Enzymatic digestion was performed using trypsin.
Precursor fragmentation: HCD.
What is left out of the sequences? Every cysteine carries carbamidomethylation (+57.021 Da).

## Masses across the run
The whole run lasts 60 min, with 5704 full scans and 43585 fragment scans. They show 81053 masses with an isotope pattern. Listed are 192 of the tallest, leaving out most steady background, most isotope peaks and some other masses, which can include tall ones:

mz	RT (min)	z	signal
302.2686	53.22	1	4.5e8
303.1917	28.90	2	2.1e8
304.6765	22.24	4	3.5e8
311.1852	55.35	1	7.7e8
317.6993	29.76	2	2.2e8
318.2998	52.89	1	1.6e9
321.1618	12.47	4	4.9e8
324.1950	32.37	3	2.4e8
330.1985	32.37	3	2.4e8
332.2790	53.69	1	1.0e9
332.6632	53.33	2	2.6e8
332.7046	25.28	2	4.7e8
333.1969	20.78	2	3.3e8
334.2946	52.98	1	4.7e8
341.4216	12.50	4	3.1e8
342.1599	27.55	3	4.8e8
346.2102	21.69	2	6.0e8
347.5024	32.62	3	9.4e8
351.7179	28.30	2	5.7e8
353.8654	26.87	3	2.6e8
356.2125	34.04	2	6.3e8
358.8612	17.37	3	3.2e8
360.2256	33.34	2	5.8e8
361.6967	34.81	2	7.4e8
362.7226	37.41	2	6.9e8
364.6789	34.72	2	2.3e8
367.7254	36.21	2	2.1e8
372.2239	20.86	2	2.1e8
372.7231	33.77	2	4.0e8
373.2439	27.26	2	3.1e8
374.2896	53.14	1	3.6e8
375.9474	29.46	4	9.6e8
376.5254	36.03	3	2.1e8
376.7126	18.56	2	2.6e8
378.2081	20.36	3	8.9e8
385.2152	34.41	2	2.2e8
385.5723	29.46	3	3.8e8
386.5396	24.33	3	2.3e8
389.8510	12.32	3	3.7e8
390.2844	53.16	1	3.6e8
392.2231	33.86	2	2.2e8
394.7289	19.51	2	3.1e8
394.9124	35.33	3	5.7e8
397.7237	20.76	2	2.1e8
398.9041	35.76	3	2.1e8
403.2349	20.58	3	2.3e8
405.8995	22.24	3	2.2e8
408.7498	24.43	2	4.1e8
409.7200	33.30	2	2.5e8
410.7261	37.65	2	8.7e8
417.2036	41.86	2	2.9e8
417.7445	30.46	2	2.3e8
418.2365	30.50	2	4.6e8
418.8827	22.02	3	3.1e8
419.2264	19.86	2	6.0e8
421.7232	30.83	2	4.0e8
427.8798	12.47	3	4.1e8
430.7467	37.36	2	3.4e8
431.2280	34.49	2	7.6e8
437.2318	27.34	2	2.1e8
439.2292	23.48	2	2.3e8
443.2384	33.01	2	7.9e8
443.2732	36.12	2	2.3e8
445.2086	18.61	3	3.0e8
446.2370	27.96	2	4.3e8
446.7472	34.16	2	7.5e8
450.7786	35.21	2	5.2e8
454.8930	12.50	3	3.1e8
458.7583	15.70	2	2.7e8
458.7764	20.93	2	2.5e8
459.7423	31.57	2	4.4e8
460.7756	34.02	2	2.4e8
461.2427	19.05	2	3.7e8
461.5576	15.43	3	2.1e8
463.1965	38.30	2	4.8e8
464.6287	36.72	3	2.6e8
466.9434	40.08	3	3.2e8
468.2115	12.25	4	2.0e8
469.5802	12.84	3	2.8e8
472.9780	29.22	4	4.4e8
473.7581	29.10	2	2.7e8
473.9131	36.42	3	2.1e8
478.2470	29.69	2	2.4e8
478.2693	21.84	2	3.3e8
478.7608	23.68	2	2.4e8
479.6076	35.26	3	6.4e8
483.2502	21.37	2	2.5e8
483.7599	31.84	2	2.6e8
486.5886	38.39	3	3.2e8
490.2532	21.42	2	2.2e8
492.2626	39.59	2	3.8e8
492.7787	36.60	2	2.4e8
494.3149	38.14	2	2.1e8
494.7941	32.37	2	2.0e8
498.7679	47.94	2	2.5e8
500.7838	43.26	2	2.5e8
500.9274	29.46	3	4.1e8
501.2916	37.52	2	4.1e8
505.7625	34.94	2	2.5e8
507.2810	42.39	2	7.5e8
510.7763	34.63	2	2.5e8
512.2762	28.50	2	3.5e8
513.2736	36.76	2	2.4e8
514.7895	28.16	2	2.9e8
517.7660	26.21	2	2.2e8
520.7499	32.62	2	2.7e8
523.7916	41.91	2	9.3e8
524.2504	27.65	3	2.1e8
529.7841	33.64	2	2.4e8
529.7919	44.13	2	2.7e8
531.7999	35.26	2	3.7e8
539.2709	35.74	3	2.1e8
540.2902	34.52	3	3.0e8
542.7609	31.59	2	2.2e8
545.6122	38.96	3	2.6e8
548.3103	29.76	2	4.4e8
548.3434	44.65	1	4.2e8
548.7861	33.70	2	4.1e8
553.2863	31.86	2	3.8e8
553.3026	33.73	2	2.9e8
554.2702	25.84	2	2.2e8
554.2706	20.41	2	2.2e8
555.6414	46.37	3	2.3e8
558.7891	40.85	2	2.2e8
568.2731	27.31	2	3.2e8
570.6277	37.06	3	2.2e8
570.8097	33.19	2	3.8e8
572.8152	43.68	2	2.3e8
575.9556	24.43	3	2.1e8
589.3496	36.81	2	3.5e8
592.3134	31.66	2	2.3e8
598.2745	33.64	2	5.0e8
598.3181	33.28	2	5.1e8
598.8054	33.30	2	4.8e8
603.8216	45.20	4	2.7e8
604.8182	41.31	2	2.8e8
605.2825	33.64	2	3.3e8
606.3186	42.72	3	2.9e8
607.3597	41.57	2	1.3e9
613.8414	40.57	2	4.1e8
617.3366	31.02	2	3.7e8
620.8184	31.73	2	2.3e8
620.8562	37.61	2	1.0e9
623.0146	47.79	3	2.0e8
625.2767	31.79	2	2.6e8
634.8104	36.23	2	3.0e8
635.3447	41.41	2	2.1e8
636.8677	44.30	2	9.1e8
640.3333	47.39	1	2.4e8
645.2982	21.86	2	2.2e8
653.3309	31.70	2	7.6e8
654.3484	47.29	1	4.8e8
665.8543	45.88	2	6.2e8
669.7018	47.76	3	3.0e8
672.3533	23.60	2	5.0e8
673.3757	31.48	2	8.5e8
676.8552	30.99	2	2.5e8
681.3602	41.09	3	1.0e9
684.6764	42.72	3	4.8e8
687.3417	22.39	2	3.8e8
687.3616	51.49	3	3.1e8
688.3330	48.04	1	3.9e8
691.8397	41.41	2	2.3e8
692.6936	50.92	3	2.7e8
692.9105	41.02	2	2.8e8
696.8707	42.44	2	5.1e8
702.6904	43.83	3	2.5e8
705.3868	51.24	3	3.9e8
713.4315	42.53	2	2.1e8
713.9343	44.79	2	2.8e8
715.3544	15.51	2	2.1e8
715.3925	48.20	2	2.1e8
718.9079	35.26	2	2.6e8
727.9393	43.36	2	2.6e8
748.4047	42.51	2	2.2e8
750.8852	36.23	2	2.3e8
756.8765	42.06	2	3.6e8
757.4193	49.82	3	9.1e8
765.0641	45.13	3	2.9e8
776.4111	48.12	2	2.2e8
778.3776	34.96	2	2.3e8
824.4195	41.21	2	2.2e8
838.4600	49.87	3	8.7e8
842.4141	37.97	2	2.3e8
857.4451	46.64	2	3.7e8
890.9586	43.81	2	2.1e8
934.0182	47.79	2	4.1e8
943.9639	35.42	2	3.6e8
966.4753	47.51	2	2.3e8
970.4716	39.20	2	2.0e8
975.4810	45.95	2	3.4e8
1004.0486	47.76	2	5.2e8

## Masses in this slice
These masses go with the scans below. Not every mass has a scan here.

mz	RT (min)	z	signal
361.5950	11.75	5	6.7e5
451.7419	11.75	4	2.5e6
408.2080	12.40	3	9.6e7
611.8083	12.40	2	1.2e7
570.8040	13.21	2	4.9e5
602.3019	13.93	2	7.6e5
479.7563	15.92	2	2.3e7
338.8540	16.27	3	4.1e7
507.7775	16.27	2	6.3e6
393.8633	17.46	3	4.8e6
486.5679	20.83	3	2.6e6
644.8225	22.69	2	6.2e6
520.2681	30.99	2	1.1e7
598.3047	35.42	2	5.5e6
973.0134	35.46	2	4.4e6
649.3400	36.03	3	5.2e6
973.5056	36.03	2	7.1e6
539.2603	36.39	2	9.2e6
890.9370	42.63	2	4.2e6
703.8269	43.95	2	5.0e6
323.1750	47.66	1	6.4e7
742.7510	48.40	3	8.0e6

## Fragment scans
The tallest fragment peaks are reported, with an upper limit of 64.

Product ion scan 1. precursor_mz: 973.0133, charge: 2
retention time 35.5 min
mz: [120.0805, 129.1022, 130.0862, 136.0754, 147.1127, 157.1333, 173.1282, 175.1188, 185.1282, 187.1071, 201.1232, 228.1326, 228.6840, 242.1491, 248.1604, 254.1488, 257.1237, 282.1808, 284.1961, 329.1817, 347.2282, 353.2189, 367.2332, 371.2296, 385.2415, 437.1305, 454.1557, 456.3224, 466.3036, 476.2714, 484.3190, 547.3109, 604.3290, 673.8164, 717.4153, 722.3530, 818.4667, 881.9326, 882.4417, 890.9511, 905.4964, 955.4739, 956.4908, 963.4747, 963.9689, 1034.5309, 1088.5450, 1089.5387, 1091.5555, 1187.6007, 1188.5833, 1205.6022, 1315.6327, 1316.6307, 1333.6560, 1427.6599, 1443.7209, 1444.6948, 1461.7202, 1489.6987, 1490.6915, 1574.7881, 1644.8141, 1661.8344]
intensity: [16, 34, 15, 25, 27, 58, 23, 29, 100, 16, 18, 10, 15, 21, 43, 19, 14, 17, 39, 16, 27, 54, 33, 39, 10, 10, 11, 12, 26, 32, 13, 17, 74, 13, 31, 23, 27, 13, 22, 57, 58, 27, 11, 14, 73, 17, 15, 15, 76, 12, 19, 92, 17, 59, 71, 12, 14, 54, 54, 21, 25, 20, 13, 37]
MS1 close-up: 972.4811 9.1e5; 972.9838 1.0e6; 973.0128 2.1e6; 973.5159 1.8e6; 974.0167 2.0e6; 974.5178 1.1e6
Matches:
  ALVSLQQNGESTLGAEVTK 0.99
Marked peaks: 185.1282 [b2], 1205.6022 [y12], 1091.5555 [y11], 604.3290 [y6], 1333.6560 [y13], 1316.6307 [y13-NH3], 905.4964 [y9], 157.1333 [a2], 353.2189 [b4-H2O], 1444.6948 [y14-NH3], 1461.7202 [y14], 248.1604 [y2], 284.1961 [b3], 371.2296 [b4], 1661.8344 [y16], 129.1022 [y1-H2O], 476.2714 [y4], 717.4153 [y7], 147.1127 [y1], 347.2282 [y3], 818.4667 [y8], 466.3036 [b5-H2O], 722.3530 [y14-H2O++], 173.1282 [int SL-CO], 242.1491 [int LQ], 1574.7881 [y15], 1188.5833 [y12-NH3], 201.1232 [int SL], 547.3109 [y5], 1034.5309 [y10], 1315.6327 [y13-H2O], 329.1817 [int SLQ], 187.1071 [int VS], 130.0862 [y1-NH3], 1443.7209 [y14-H2O], 257.1237 [int QQ], 484.3190 [b5], 1644.8141 [y16-NH3], 1187.6007 [y12-H2O]

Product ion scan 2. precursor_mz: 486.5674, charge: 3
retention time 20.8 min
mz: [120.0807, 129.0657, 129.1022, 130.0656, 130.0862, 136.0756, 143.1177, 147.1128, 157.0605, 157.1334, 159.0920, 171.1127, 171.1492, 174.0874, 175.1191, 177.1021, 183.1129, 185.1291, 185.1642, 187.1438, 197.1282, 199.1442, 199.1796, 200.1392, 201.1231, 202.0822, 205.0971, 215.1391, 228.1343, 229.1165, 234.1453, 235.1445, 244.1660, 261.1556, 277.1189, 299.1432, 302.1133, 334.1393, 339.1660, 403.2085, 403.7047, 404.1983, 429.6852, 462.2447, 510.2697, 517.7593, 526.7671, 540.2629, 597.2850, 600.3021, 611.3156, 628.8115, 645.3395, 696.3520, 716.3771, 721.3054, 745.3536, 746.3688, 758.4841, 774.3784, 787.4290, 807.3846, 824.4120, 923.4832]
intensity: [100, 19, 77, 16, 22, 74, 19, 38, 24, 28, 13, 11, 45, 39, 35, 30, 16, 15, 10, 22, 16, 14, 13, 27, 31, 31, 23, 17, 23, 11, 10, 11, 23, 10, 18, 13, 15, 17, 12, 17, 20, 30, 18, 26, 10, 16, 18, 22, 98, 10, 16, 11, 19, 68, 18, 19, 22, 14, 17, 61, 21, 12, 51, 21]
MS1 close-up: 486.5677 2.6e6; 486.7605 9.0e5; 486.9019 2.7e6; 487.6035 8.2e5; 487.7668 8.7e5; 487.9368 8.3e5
Matches:
  NSGFEVQVGHNNR 0.99
Marked peaks: 120.0807 [imm F], 597.2850 [y5], 696.3520 [y6], 824.4120 [y7], 174.0874 [a2], 175.1191 [y1], 202.0822 [b2], 404.1983 [y7-NH3++], 462.2447 [y8++], 540.2629 [y4], 923.4832 [y8], 526.7671 [y9++], 334.1393 [int GFE], 403.2085 [y3], 517.7593 [y9-H2O++], 299.1432 [y5++], 807.3846 [y7-NH3], 628.8115 [y11++], 600.3021 [y10++]

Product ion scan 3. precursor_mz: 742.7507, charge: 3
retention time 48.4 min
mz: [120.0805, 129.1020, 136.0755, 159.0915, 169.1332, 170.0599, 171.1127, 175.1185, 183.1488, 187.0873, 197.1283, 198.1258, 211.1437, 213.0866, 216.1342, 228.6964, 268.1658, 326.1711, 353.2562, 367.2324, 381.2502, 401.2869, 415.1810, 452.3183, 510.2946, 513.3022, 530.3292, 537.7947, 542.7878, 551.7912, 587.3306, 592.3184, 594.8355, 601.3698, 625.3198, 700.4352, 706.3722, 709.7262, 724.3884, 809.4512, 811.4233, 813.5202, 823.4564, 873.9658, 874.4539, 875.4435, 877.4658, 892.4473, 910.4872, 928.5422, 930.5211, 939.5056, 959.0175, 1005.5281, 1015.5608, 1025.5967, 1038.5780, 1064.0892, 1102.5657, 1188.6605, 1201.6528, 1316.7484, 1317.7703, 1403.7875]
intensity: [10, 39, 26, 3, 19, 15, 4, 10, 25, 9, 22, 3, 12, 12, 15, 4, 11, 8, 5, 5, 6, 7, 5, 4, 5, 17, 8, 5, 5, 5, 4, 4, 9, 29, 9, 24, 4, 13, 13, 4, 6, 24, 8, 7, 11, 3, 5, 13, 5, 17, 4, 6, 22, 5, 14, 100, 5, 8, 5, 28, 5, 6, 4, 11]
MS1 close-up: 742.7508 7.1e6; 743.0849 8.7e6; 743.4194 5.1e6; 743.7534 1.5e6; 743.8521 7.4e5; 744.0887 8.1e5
Matches:
  VPLGLEDVSKYPDLVAELLR 0.99
Marked peaks: 1025.5967 [y9], 601.3698 [y5], 1188.6605 [y10], 136.0755 [imm Y], 183.1488 [int PL-CO], 813.5202 [y7], 700.4352 [y6], 197.1283 [b2], 959.0175 [y17++], 169.1332 [a2], 928.5422 [y8], 513.3022 [y9++], 216.1342 [int SK], 1015.5608 [y18++], 724.3884 [b7], 709.7262 [y19+++], 211.1437 [int PL], 213.0866 [int PD], 1403.7875 [y12], 268.1658 [int PLG], 175.1185 [y1], 625.3198 [int PLGLED], 594.8355 [y10++], 326.1711 [int PDL], 823.4564 [b8], 530.3292 [y4], 1064.0892 [y19++], 401.2869 [y3], 873.9658 [y15++], 381.2502 [int PLGL], 1316.7484 [y11], 910.4872 [b9], 367.2324 [b4], 1038.5780 [b10], 1201.6528 [b11], 510.2946 [int PLGLE], 415.1810 [int GLED], 809.4512 [y14++], 171.1127 [int LG], 592.3184 [b11-H2O++], 706.3722 [b7-H2O]

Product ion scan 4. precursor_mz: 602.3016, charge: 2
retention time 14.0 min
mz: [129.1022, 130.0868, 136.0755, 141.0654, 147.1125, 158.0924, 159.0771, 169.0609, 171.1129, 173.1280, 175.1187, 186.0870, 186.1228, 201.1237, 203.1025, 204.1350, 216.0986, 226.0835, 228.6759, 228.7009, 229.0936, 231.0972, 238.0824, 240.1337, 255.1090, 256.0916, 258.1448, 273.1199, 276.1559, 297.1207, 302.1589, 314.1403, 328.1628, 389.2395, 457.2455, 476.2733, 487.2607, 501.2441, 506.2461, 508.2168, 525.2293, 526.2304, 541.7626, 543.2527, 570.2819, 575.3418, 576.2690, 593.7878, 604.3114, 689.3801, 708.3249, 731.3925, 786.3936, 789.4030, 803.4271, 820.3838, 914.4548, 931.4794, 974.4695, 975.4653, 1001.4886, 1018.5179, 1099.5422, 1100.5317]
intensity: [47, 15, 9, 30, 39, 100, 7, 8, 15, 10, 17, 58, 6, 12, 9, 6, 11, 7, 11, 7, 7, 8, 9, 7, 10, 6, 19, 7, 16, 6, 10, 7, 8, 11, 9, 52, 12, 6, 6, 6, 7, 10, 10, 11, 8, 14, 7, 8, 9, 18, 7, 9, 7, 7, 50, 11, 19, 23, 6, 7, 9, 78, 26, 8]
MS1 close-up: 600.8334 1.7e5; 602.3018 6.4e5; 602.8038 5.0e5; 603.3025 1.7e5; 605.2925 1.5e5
Matches:
  NASQNNVSIEK 0.99
Marked peaks: 158.0924 [a2], 1018.5179 [y9], 186.0870 [b2], 476.2733 [y4], 803.4271 [y7], 129.1022 [y1-H2O], 147.1125 [y1], 141.0654 [int AS-H2O], 931.4794 [y8], 258.1448 [y2-H2O], 914.4548 [y8-NH3], 689.3801 [y6], 276.1559 [y2], 130.0868 [y1-NH3], 575.3418 [y5], 201.1237 [int SI], 216.0986 [int SQ], 389.2395 [y3], 255.1090 [b3-H2O], 173.1280 [int SI-CO], 1001.4886 [y9-NH3], 457.2455 [y8-H2O++], 169.0609 [b2-NH3], 593.7878 [p-NH3++], 328.1628 [int NNV], 786.3936 [y7-NH3], 273.1199 [b3], 159.0771 [int AS], 229.0936 [int NN], 501.2441 [y9-NH3++], 256.0916 [b3-NH3]

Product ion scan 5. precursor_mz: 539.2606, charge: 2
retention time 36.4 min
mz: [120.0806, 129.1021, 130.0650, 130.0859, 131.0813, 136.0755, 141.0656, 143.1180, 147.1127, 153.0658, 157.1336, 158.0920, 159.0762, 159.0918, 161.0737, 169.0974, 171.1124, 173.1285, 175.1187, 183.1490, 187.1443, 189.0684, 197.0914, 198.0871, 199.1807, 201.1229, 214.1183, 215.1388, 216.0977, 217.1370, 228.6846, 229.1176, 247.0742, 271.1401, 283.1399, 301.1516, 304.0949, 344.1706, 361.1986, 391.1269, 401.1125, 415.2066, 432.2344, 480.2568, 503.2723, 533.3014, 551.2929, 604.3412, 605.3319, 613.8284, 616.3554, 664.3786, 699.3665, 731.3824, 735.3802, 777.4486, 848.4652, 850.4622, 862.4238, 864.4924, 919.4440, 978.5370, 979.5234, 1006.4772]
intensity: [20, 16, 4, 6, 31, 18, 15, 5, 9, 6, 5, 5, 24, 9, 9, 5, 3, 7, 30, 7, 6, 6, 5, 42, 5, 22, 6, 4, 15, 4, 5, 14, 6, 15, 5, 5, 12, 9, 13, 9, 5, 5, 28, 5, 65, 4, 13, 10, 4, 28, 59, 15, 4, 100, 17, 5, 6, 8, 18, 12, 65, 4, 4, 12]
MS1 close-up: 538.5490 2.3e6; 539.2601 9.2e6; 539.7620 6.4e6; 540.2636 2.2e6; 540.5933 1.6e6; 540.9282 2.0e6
Matches:
  ASGMDLAAWR 0.99
Marked peaks: 731.3824 [y6], 503.2723 [y4], 919.4440 [y8], 616.3554 [y5], 198.0871 [b3-H2O], 131.0813 [a2], 175.1187 [y1], 432.2344 [y3], 159.0762 [b2], 201.1229 [int DL-CO], 862.4238 [y7], 141.0656 [b2-H2O], 216.0977 [b3], 229.1176 [int DL], 361.1986 [y2], 304.0949 [int GMD], 1006.4772 [y9], 344.1706 [y2-NH3], 161.0737 [int GM-CO], 391.1269 [int SGMD], 159.0918 [imm W], 189.0684 [int GM], 247.0742 [int MD], 158.0920 [y1-NH3], 415.2066 [y3-NH3]

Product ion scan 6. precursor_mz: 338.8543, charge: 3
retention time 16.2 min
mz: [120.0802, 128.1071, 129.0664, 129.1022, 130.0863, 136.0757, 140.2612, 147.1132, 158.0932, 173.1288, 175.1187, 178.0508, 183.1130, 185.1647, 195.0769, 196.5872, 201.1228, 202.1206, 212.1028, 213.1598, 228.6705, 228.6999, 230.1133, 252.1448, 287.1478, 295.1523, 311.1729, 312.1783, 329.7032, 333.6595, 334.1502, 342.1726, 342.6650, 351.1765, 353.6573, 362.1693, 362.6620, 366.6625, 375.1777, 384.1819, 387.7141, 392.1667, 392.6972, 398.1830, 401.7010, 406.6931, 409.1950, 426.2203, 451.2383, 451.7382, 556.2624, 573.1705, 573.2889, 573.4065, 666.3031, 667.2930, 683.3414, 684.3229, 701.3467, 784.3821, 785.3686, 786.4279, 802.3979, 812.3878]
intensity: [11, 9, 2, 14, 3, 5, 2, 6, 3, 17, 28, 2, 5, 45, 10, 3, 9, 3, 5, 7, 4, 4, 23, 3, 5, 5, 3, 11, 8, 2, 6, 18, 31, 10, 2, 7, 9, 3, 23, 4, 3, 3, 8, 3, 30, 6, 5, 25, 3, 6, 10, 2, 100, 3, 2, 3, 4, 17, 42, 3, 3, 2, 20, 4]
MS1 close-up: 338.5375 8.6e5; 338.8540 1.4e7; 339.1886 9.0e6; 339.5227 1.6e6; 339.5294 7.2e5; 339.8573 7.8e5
Matches:
  IVTQFNHR 0.99
Marked peaks: 573.2889 [y4], 185.1647 [a2], 701.3467 [y5], 342.6650 [y5-NH3++], 401.7010 [y6++], 175.1187 [y1], 426.2203 [y3], 230.1133 [int TQ], 802.3979 [y6], 173.1288 [int VT-CO], 684.3229 [y5-NH3], 312.1783 [y2], 120.0802 [imm F], 351.1765 [y5++], 556.2624 [y4-NH3], 201.1228 [int VT], 392.6972 [y6-H2O++], 213.1598 [b2], 295.1523 [y2-NH3], 212.1028 [int TQ-H2O], 183.1130 [int VT-H2O], 409.1950 [y3-NH3], 287.1478 [y4++], 202.1206 [int TQ-CO], 158.0932 [y1-NH3], 784.3821 [y6-H2O], 785.3686 [y6-NH3], 451.2383 [y7++]

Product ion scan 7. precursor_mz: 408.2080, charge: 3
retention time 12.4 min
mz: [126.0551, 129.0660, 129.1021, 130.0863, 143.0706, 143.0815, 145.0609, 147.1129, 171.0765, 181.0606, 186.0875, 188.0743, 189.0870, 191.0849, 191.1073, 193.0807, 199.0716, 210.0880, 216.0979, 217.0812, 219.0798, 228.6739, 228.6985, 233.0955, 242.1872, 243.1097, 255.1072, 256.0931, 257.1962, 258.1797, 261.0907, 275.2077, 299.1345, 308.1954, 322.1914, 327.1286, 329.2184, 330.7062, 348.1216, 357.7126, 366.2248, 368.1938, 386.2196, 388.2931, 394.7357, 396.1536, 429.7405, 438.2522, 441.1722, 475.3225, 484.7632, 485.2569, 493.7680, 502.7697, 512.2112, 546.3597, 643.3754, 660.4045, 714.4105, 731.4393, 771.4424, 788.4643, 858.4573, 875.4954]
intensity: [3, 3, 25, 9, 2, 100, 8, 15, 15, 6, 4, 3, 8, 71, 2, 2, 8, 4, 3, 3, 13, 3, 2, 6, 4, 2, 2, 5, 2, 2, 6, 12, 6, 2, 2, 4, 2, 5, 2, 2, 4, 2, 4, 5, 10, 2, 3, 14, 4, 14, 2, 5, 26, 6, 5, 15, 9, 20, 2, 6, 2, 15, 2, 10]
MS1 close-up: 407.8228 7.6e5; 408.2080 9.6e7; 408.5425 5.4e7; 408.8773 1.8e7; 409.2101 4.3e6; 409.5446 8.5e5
Matches:
  SMESGANASLKK 0.99
Marked peaks: 191.0849 [a2], 493.7680 [y10-H2O++], 129.1021 [y1-H2O], 660.4045 [y6], 546.3597 [y5], 788.4643 [y8], 147.1129 [y1], 475.3225 [y4], 438.2522 [y9++], 219.0798 [b2], 275.2077 [y2], 875.4954 [y9], 394.7357 [y8++], 130.0863 [y1-NH3], 643.3754 [y6-NH3], 189.0870 [int ES-CO], 199.0716 [int ES-H2O], 145.0609 [int SG], 233.0955 [int ME-CO], 502.7697 [y10++], 731.4393 [y7], 261.0907 [int ME], 388.2931 [y3], 330.7062 [y6++], 366.2248 [y7++], 186.0875 [int AN], 242.1872 [int LK], 386.2196 [y8-NH3++], 216.0979 [int SGA], 129.0660 [int GA], 429.7405 [y9-NH3++], 217.0812 [int ES], 243.1097 [int GAN], 322.1914 [y6-NH3++], 329.2184 [int SLK], 348.1216 [b3], 357.7126 [y7-NH3++], 257.1962 [y2-H2O], 258.1797 [y2-NH3], 714.4105 [y7-NH3], 771.4424 [y8-NH3]

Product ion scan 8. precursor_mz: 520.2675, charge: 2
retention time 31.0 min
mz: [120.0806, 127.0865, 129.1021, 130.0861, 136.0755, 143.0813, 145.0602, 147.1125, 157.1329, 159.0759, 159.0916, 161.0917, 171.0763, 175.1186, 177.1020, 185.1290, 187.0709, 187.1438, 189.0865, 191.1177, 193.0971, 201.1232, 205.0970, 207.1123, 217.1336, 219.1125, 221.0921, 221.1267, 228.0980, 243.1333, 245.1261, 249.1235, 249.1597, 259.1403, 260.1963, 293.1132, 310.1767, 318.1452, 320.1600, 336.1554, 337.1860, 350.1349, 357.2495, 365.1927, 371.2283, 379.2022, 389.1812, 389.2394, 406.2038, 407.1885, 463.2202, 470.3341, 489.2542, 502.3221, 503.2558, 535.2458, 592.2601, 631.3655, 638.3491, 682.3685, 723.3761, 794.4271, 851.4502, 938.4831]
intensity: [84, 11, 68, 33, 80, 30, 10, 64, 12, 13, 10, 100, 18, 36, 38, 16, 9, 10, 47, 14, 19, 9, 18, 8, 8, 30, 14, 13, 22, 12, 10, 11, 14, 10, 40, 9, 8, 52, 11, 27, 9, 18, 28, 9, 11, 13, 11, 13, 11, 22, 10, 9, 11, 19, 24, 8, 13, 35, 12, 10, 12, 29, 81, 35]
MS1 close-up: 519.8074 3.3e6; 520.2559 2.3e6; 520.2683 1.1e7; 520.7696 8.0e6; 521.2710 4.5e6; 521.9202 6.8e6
Matches:
  TSGYELELK 0.99
Marked peaks: 161.0917 [a2], 851.4502 [y7], 136.0755 [imm Y], 129.1021 [y1-H2O], 147.1125 [y1], 189.0865 [b2], 260.1963 [y2], 938.4831 [y8], 631.3655 [y5], 130.0861 [y1-NH3], 794.4271 [y6], 228.0980 [b3-H2O], 502.3221 [y4], 193.0971 [int GY-CO], 171.0763 [b2-H2O], 350.1349 [int GYE], 221.0921 [int GY], 389.2394 [y3], 243.1333 [int EL], 371.2283 [y3-H2O], 463.2202 [int GYEL], 145.0602 [int SG], 293.1132 [int YE]

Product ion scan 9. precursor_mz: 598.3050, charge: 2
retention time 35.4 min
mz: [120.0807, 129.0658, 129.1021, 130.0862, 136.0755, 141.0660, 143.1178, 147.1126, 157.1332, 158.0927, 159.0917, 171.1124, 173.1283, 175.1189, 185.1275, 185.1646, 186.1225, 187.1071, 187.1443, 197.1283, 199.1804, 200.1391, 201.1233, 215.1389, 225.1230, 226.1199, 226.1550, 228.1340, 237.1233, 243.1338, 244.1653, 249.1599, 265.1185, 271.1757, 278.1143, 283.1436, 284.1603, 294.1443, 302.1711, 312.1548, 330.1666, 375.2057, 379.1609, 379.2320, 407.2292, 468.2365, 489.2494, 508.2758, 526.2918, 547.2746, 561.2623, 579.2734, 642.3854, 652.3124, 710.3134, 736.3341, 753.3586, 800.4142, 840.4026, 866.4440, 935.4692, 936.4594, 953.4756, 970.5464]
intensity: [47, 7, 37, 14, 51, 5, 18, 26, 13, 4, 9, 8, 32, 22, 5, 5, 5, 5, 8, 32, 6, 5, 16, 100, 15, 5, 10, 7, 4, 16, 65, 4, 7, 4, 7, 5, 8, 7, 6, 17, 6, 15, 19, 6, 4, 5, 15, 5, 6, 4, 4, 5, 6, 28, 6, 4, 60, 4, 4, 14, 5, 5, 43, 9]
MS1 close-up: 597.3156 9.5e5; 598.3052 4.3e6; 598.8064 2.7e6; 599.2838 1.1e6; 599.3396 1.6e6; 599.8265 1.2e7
Matches:
  ELSLTYNMPK 0.99
Marked peaks: 215.1389 [a2], 244.1653 [y2], 753.3586 [y6], 136.0755 [imm Y], 953.4756 [y8], 129.1021 [y1-H2O], 173.1283 [int LS-CO], 652.3124 [y5], 147.1126 [y1], 379.1609 [int TYN], 312.1548 [b3-H2O], 243.1338 [b2], 201.1233 [int LS], 489.2494 [y4], 225.1230 [b2-H2O], 375.2057 [y3], 866.4440 [y7], 130.0862 [y1-NH3], 226.1550 [y2-H2O], 278.1143 [int YN], 265.1185 [int TY], 330.1666 [b3], 302.1711 [a3], 526.2918 [b5-H2O], 935.4692 [y8-H2O], 468.2365 [y8-H2O++], 736.3341 [y6-NH3], 237.1233 [int TY-CO]

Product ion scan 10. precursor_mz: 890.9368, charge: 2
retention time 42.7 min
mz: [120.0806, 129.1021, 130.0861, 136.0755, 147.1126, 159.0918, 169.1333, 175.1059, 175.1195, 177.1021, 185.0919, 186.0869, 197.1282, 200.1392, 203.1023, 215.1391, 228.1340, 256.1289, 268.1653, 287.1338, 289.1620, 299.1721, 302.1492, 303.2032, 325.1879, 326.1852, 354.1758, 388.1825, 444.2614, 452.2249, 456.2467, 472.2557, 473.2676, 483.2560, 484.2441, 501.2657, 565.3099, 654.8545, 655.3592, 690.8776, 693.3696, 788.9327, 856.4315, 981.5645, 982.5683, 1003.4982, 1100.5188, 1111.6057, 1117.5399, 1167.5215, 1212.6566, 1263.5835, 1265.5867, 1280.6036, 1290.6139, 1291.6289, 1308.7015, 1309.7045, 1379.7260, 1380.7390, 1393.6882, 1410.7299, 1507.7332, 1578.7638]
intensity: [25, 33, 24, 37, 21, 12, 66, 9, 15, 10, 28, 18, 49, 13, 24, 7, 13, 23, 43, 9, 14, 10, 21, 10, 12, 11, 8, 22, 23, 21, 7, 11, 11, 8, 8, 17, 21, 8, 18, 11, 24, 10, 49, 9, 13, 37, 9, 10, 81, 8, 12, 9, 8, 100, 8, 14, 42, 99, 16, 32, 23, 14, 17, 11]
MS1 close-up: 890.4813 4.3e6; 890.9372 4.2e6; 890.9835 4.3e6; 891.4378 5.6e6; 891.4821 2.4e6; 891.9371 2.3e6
Matches:
  TTANLYNFYQLYNR 0.99
Marked peaks: 1280.6036 [y9], 1117.5399 [y8], 856.4315 [y6], 1003.4982 [y7], 136.0755 [imm Y], 185.0919 [b2-H2O], 120.0806 [imm F], 693.3696 [y5], 203.1023 [b2], 1393.6882 [y10], 256.1289 [b3-H2O], 388.1825 [b4], 452.2249 [y3], 565.3099 [y4], 186.0869 [int AN], 1507.7332 [y11], 501.2657 [b5], 175.1195 [y1], 289.1620 [y2], 200.1392 [int NL-CO], 228.1340 [int NL], 1578.7638 [y12], 299.1721 [int ANL], 175.1059 [a2], 1263.5835 [y9-NH3], 1100.5188 [y8-NH3], 287.1338 [int TAN], 484.2441 [b5-NH3], 483.2560 [b5-H2O]

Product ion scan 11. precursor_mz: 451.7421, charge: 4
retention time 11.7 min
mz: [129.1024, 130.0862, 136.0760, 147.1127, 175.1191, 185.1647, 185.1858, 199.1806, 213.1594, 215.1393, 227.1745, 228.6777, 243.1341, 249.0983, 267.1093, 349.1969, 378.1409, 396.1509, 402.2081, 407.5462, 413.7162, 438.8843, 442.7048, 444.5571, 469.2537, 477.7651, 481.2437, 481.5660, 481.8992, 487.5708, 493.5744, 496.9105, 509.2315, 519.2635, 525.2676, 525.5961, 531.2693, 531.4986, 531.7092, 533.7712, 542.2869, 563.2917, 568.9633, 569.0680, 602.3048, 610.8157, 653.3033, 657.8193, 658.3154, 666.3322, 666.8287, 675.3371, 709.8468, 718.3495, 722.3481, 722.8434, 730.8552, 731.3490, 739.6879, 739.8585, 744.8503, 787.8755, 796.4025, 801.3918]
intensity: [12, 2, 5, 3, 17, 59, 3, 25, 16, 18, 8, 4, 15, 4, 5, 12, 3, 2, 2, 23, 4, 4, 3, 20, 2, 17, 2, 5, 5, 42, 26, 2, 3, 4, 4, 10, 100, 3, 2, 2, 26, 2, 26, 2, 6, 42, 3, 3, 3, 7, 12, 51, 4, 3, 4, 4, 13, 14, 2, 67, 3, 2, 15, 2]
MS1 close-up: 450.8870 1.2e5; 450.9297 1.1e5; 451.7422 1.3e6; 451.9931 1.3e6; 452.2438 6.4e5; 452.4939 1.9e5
Matches:
  VLLEEHEKETQHRR 0.99
Marked peaks: 531.2693 [y12+++], 739.8585 [y11++], 185.1647 [a2], 675.3371 [y10++], 610.8157 [y9++], 568.9633 [y13+++], 493.5744 [y11+++], 542.2869 [y8++], 199.1806 [int LL-CO], 407.5462 [y9+++], 215.1393 [int LE-CO], 477.7651 [y7++], 175.1191 [y1], 213.1594 [b2], 243.1341 [int LE], 796.4025 [y12++], 731.3490 [y11-NH3++], 730.8552 [y11-H2O++], 349.1969 [y5++], 666.8287 [y10-NH3++], 227.1745 [int LL], 666.3322 [y10-H2O++], 602.3048 [y9-NH3++], 267.1093 [int EH], 249.0983 [int EH-H2O], 413.7162 [y6++], 378.1409 [int EEH-H2O], 509.2315 [int LEEH], 533.7712 [y8-NH3++], 396.1509 [int EEH], 469.2537 [y7-NH3++]

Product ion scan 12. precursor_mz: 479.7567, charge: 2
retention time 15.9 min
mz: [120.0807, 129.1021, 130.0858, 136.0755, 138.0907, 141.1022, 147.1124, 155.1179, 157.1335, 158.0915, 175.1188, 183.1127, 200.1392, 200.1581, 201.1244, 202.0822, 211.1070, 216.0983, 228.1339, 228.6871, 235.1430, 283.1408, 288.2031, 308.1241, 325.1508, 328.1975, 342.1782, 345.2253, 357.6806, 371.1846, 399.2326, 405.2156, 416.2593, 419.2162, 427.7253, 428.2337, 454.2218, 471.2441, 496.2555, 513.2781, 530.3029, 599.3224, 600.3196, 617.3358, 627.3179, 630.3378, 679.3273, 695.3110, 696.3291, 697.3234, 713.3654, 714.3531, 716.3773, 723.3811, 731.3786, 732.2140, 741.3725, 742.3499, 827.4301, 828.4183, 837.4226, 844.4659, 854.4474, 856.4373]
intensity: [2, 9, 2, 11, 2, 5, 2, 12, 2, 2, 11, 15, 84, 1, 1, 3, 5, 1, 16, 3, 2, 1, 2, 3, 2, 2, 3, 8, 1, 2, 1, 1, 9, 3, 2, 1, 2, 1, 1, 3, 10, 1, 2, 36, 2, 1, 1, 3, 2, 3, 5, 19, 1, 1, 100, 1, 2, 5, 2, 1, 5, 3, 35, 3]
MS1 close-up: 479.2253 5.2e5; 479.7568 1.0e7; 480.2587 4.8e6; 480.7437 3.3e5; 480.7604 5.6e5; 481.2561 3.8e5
Matches:
  NLNSNAGLR 0.99
Marked peaks: 731.3786 [y7], 200.1392 [a2], 617.3358 [y6], 714.3531 [y7-NH3], 228.1339 [b2], 175.1188 [y1], 530.3029 [y5], 416.2593 [y4], 345.2253 [y3], 713.3654 [y7-H2O], 211.1070 [b2-NH3], 844.4659 [y8], 513.2781 [y5-NH3], 342.1782 [b3], 202.0822 [int NS], 288.2031 [y2], 325.1508 [b3-NH3], 328.1975 [y3-NH3], 158.0915 [y1-NH3], 827.4301 [y8-NH3], 399.2326 [y4-NH3], 599.3224 [y6-H2O], 357.6806 [y7-NH3++], 471.2441 [p-NH3++]

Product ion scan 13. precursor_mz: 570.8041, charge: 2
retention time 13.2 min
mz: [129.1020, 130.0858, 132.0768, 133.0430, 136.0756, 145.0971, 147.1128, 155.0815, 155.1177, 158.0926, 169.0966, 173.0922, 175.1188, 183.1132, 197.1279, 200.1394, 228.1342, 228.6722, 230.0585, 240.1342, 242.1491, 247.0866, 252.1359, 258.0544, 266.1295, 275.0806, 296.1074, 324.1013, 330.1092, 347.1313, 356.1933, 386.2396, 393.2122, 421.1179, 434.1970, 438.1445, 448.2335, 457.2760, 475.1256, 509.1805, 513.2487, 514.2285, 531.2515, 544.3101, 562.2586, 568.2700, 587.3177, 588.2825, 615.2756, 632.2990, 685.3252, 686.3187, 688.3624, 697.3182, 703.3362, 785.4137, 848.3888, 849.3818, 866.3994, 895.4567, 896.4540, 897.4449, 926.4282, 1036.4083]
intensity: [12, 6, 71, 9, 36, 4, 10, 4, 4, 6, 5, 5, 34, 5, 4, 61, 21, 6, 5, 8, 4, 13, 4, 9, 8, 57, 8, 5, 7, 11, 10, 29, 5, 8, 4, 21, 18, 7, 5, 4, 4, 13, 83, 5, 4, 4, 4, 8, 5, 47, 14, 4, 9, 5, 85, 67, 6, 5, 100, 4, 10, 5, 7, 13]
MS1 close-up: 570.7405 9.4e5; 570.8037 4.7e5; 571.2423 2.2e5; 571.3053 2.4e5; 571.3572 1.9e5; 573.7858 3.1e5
Matches:
  NIQPGSSAPAAK 0.99
Marked peaks: 785.4137 [y9], 200.1394 [a2], 386.2396 [y4], 228.1342 [b2], 448.2335 [y10-H2O++], 129.1020 [y1-H2O], 356.1933 [b3], 147.1128 [y1], 896.4540 [y10-NH3], 688.3624 [y8], 240.1342 [int APA], 457.2760 [y5], 130.0858 [y1-NH3], 544.3101 [y6], 393.2122 [y9++], 895.4567 [y10-H2O]

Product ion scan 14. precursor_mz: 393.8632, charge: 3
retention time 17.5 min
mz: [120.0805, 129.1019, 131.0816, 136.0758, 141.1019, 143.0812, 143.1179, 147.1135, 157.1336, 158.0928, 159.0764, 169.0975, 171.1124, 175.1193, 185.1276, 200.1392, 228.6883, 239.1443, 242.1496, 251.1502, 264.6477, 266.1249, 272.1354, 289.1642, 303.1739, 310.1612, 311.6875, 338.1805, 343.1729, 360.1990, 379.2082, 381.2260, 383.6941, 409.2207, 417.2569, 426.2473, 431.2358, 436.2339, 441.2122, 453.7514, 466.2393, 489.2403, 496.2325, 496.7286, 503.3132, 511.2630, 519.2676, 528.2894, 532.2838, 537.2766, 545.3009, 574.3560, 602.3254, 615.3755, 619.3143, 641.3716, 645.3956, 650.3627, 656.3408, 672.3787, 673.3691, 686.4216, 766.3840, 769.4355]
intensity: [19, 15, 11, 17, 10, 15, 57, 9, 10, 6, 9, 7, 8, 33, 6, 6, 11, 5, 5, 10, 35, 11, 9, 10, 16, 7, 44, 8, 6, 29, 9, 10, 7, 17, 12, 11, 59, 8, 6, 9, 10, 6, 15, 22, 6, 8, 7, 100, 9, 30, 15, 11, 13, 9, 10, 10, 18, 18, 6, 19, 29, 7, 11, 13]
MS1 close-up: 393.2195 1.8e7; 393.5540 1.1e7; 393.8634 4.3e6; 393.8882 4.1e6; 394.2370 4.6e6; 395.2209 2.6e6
Matches:
  GIQDFSDKNR 0.99
Marked peaks: 143.1179 [a2], 175.1193 [y1], 496.7286 [y8-NH3++], 120.0805 [imm F], 496.2325 [y8-H2O++], 417.2569 [y3], 766.3840 [y6], 619.3143 [y5], 289.1642 [y2], 532.2838 [y4], 272.1354 [y2-NH3], 171.1124 [b2], 310.1612 [y5++], 383.6941 [y6++], 158.0928 [y1-NH3], 441.2122 [y7++]

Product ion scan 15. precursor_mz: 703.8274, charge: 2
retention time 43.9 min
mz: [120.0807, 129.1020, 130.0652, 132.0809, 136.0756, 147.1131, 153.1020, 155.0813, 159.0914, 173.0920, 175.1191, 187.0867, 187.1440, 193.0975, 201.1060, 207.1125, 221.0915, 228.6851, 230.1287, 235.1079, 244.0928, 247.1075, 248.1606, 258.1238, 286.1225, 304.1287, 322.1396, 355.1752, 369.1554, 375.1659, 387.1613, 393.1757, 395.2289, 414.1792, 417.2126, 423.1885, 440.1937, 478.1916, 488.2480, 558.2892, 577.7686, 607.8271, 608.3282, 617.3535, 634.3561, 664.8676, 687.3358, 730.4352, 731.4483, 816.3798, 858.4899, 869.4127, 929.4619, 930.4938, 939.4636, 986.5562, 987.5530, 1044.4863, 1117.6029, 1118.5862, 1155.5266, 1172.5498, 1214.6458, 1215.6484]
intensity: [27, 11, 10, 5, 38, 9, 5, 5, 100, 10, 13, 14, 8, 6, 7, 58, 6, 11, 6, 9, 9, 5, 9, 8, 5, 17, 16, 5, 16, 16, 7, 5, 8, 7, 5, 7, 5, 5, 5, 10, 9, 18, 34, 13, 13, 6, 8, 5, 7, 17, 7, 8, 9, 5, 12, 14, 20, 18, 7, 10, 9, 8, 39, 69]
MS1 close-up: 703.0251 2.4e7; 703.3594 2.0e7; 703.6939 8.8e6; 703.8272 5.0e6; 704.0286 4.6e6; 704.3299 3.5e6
Matches:
  SFQDIEEYFTK 0.99
Marked peaks: 207.1125 [a2], 136.0756 [imm Y], 120.0807 [imm F], 1044.4863 [y8], 816.3798 [y6], 129.1020 [y1-H2O], 558.2892 [y4], 1155.5266 [y9-NH3], 248.1606 [y2], 235.1079 [b2], 147.1131 [y1], 577.7686 [y9-H2O++], 929.4619 [y7], 395.2289 [y3], 687.3358 [y5], 1172.5498 [y9], 478.1916 [b4]

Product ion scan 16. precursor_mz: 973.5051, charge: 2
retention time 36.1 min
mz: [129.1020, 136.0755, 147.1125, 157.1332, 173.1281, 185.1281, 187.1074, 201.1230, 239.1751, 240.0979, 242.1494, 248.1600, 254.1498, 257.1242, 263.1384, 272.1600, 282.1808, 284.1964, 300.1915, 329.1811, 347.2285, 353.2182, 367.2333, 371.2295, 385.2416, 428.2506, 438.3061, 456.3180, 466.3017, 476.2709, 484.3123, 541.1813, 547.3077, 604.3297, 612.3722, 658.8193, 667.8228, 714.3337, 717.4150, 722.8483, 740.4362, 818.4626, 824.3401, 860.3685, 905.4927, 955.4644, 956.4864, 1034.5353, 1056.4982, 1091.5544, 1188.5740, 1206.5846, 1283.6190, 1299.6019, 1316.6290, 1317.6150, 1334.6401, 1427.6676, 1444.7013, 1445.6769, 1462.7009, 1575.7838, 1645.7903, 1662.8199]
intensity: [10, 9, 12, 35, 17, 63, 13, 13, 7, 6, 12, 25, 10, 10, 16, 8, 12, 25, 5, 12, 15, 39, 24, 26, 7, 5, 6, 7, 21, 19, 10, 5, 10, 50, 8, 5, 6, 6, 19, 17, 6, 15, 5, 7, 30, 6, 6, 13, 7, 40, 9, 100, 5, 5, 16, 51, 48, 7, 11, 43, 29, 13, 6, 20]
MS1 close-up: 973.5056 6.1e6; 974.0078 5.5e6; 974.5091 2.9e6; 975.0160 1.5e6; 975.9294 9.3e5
Compared with scan 1, this peptide measures about 0.98 Da heavier. Shared peaks include that scan's y4, y5, y6, y7, y8, y9, y10 and y11. Shifted by that mass: that scan's y12 to 1206.5846, y13 to 1334.6401, y14 to 1462.7009, y15 to 1575.7838, y16 to 1662.8199.
Matches:
  ALVSLQQN[Deamidated]GESTLGAEVTK 0.99
Marked peaks: 1206.5846 [y12], 185.1281 [b2], 1317.6150 [y13-NH3], 604.3297 [y6], 1334.6401 [y13], 1445.6769 [y14-NH3], 1091.5544 [y11], 353.2182 [b4-H2O], 157.1332 [a2], 905.4927 [y9], 1462.7009 [y14], 371.2295 [b4], 248.1600 [y2], 284.1964 [b3], 466.3017 [b5-H2O], 1662.8199 [y16], 476.2709 [y4], 717.4150 [y7], 173.1281 [int SL-CO], 722.8483 [y14-H2O++], 1316.6290 [y13-H2O], 347.2285 [y3], 818.4626 [y8], 1034.5353 [y10], 201.1230 [int SL], 187.1074 [int VS], 1575.7838 [y15], 329.1811 [int SLQ], 282.1808 [int LVS-H2O], 147.1125 [y1], 242.1494 [int LQ], 1444.7013 [y14-H2O], 129.1020 [y1-H2O], 484.3123 [b5], 254.1498 [int TLG-H2O], 257.1242 [int QQ], 547.3077 [y5], 1188.5740 [y12-H2O], 272.1600 [int TLG], 612.3722 [b6], 456.3180 [a5], 667.8228 [y13++], 740.4362 [b7], 1645.7903 [y16-NH3], 428.2506 [int VSLQ], 658.8193 [y13-H2O++], 300.1915 [int LVS]

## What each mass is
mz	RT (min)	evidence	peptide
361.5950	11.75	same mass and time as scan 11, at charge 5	VLLEEHEKETQHRR
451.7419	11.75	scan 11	VLLEEHEKETQHRR
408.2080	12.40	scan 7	SMESGANASLKK
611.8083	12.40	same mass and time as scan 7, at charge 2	SMESGANASLKK
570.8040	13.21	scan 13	NIQPGSSAPAAK
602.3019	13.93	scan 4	NASQNNVSIEK
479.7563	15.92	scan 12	NLNSNAGLR
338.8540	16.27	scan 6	IVTQFNHR
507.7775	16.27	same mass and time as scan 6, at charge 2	IVTQFNHR
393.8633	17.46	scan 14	GIQDFSDKNR
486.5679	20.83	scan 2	NSGFEVQVGHNNR
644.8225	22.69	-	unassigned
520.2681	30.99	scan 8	TSGYELELK
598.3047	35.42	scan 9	ELSLTYNMPK
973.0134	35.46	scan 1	ALVSLQQNGESTLGAEVTK
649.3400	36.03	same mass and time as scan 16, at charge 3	ALVSLQQN[Deamidated]GESTLGAEVTK
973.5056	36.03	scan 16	ALVSLQQN[Deamidated]GESTLGAEVTK
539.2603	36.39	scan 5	ASGMDLAAWR
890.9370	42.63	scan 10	TTANLYNFYQLYNR
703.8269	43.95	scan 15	SFQDIEEYFTK
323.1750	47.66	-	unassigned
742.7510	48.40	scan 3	VPLGLEDVSKYPDLVAELLR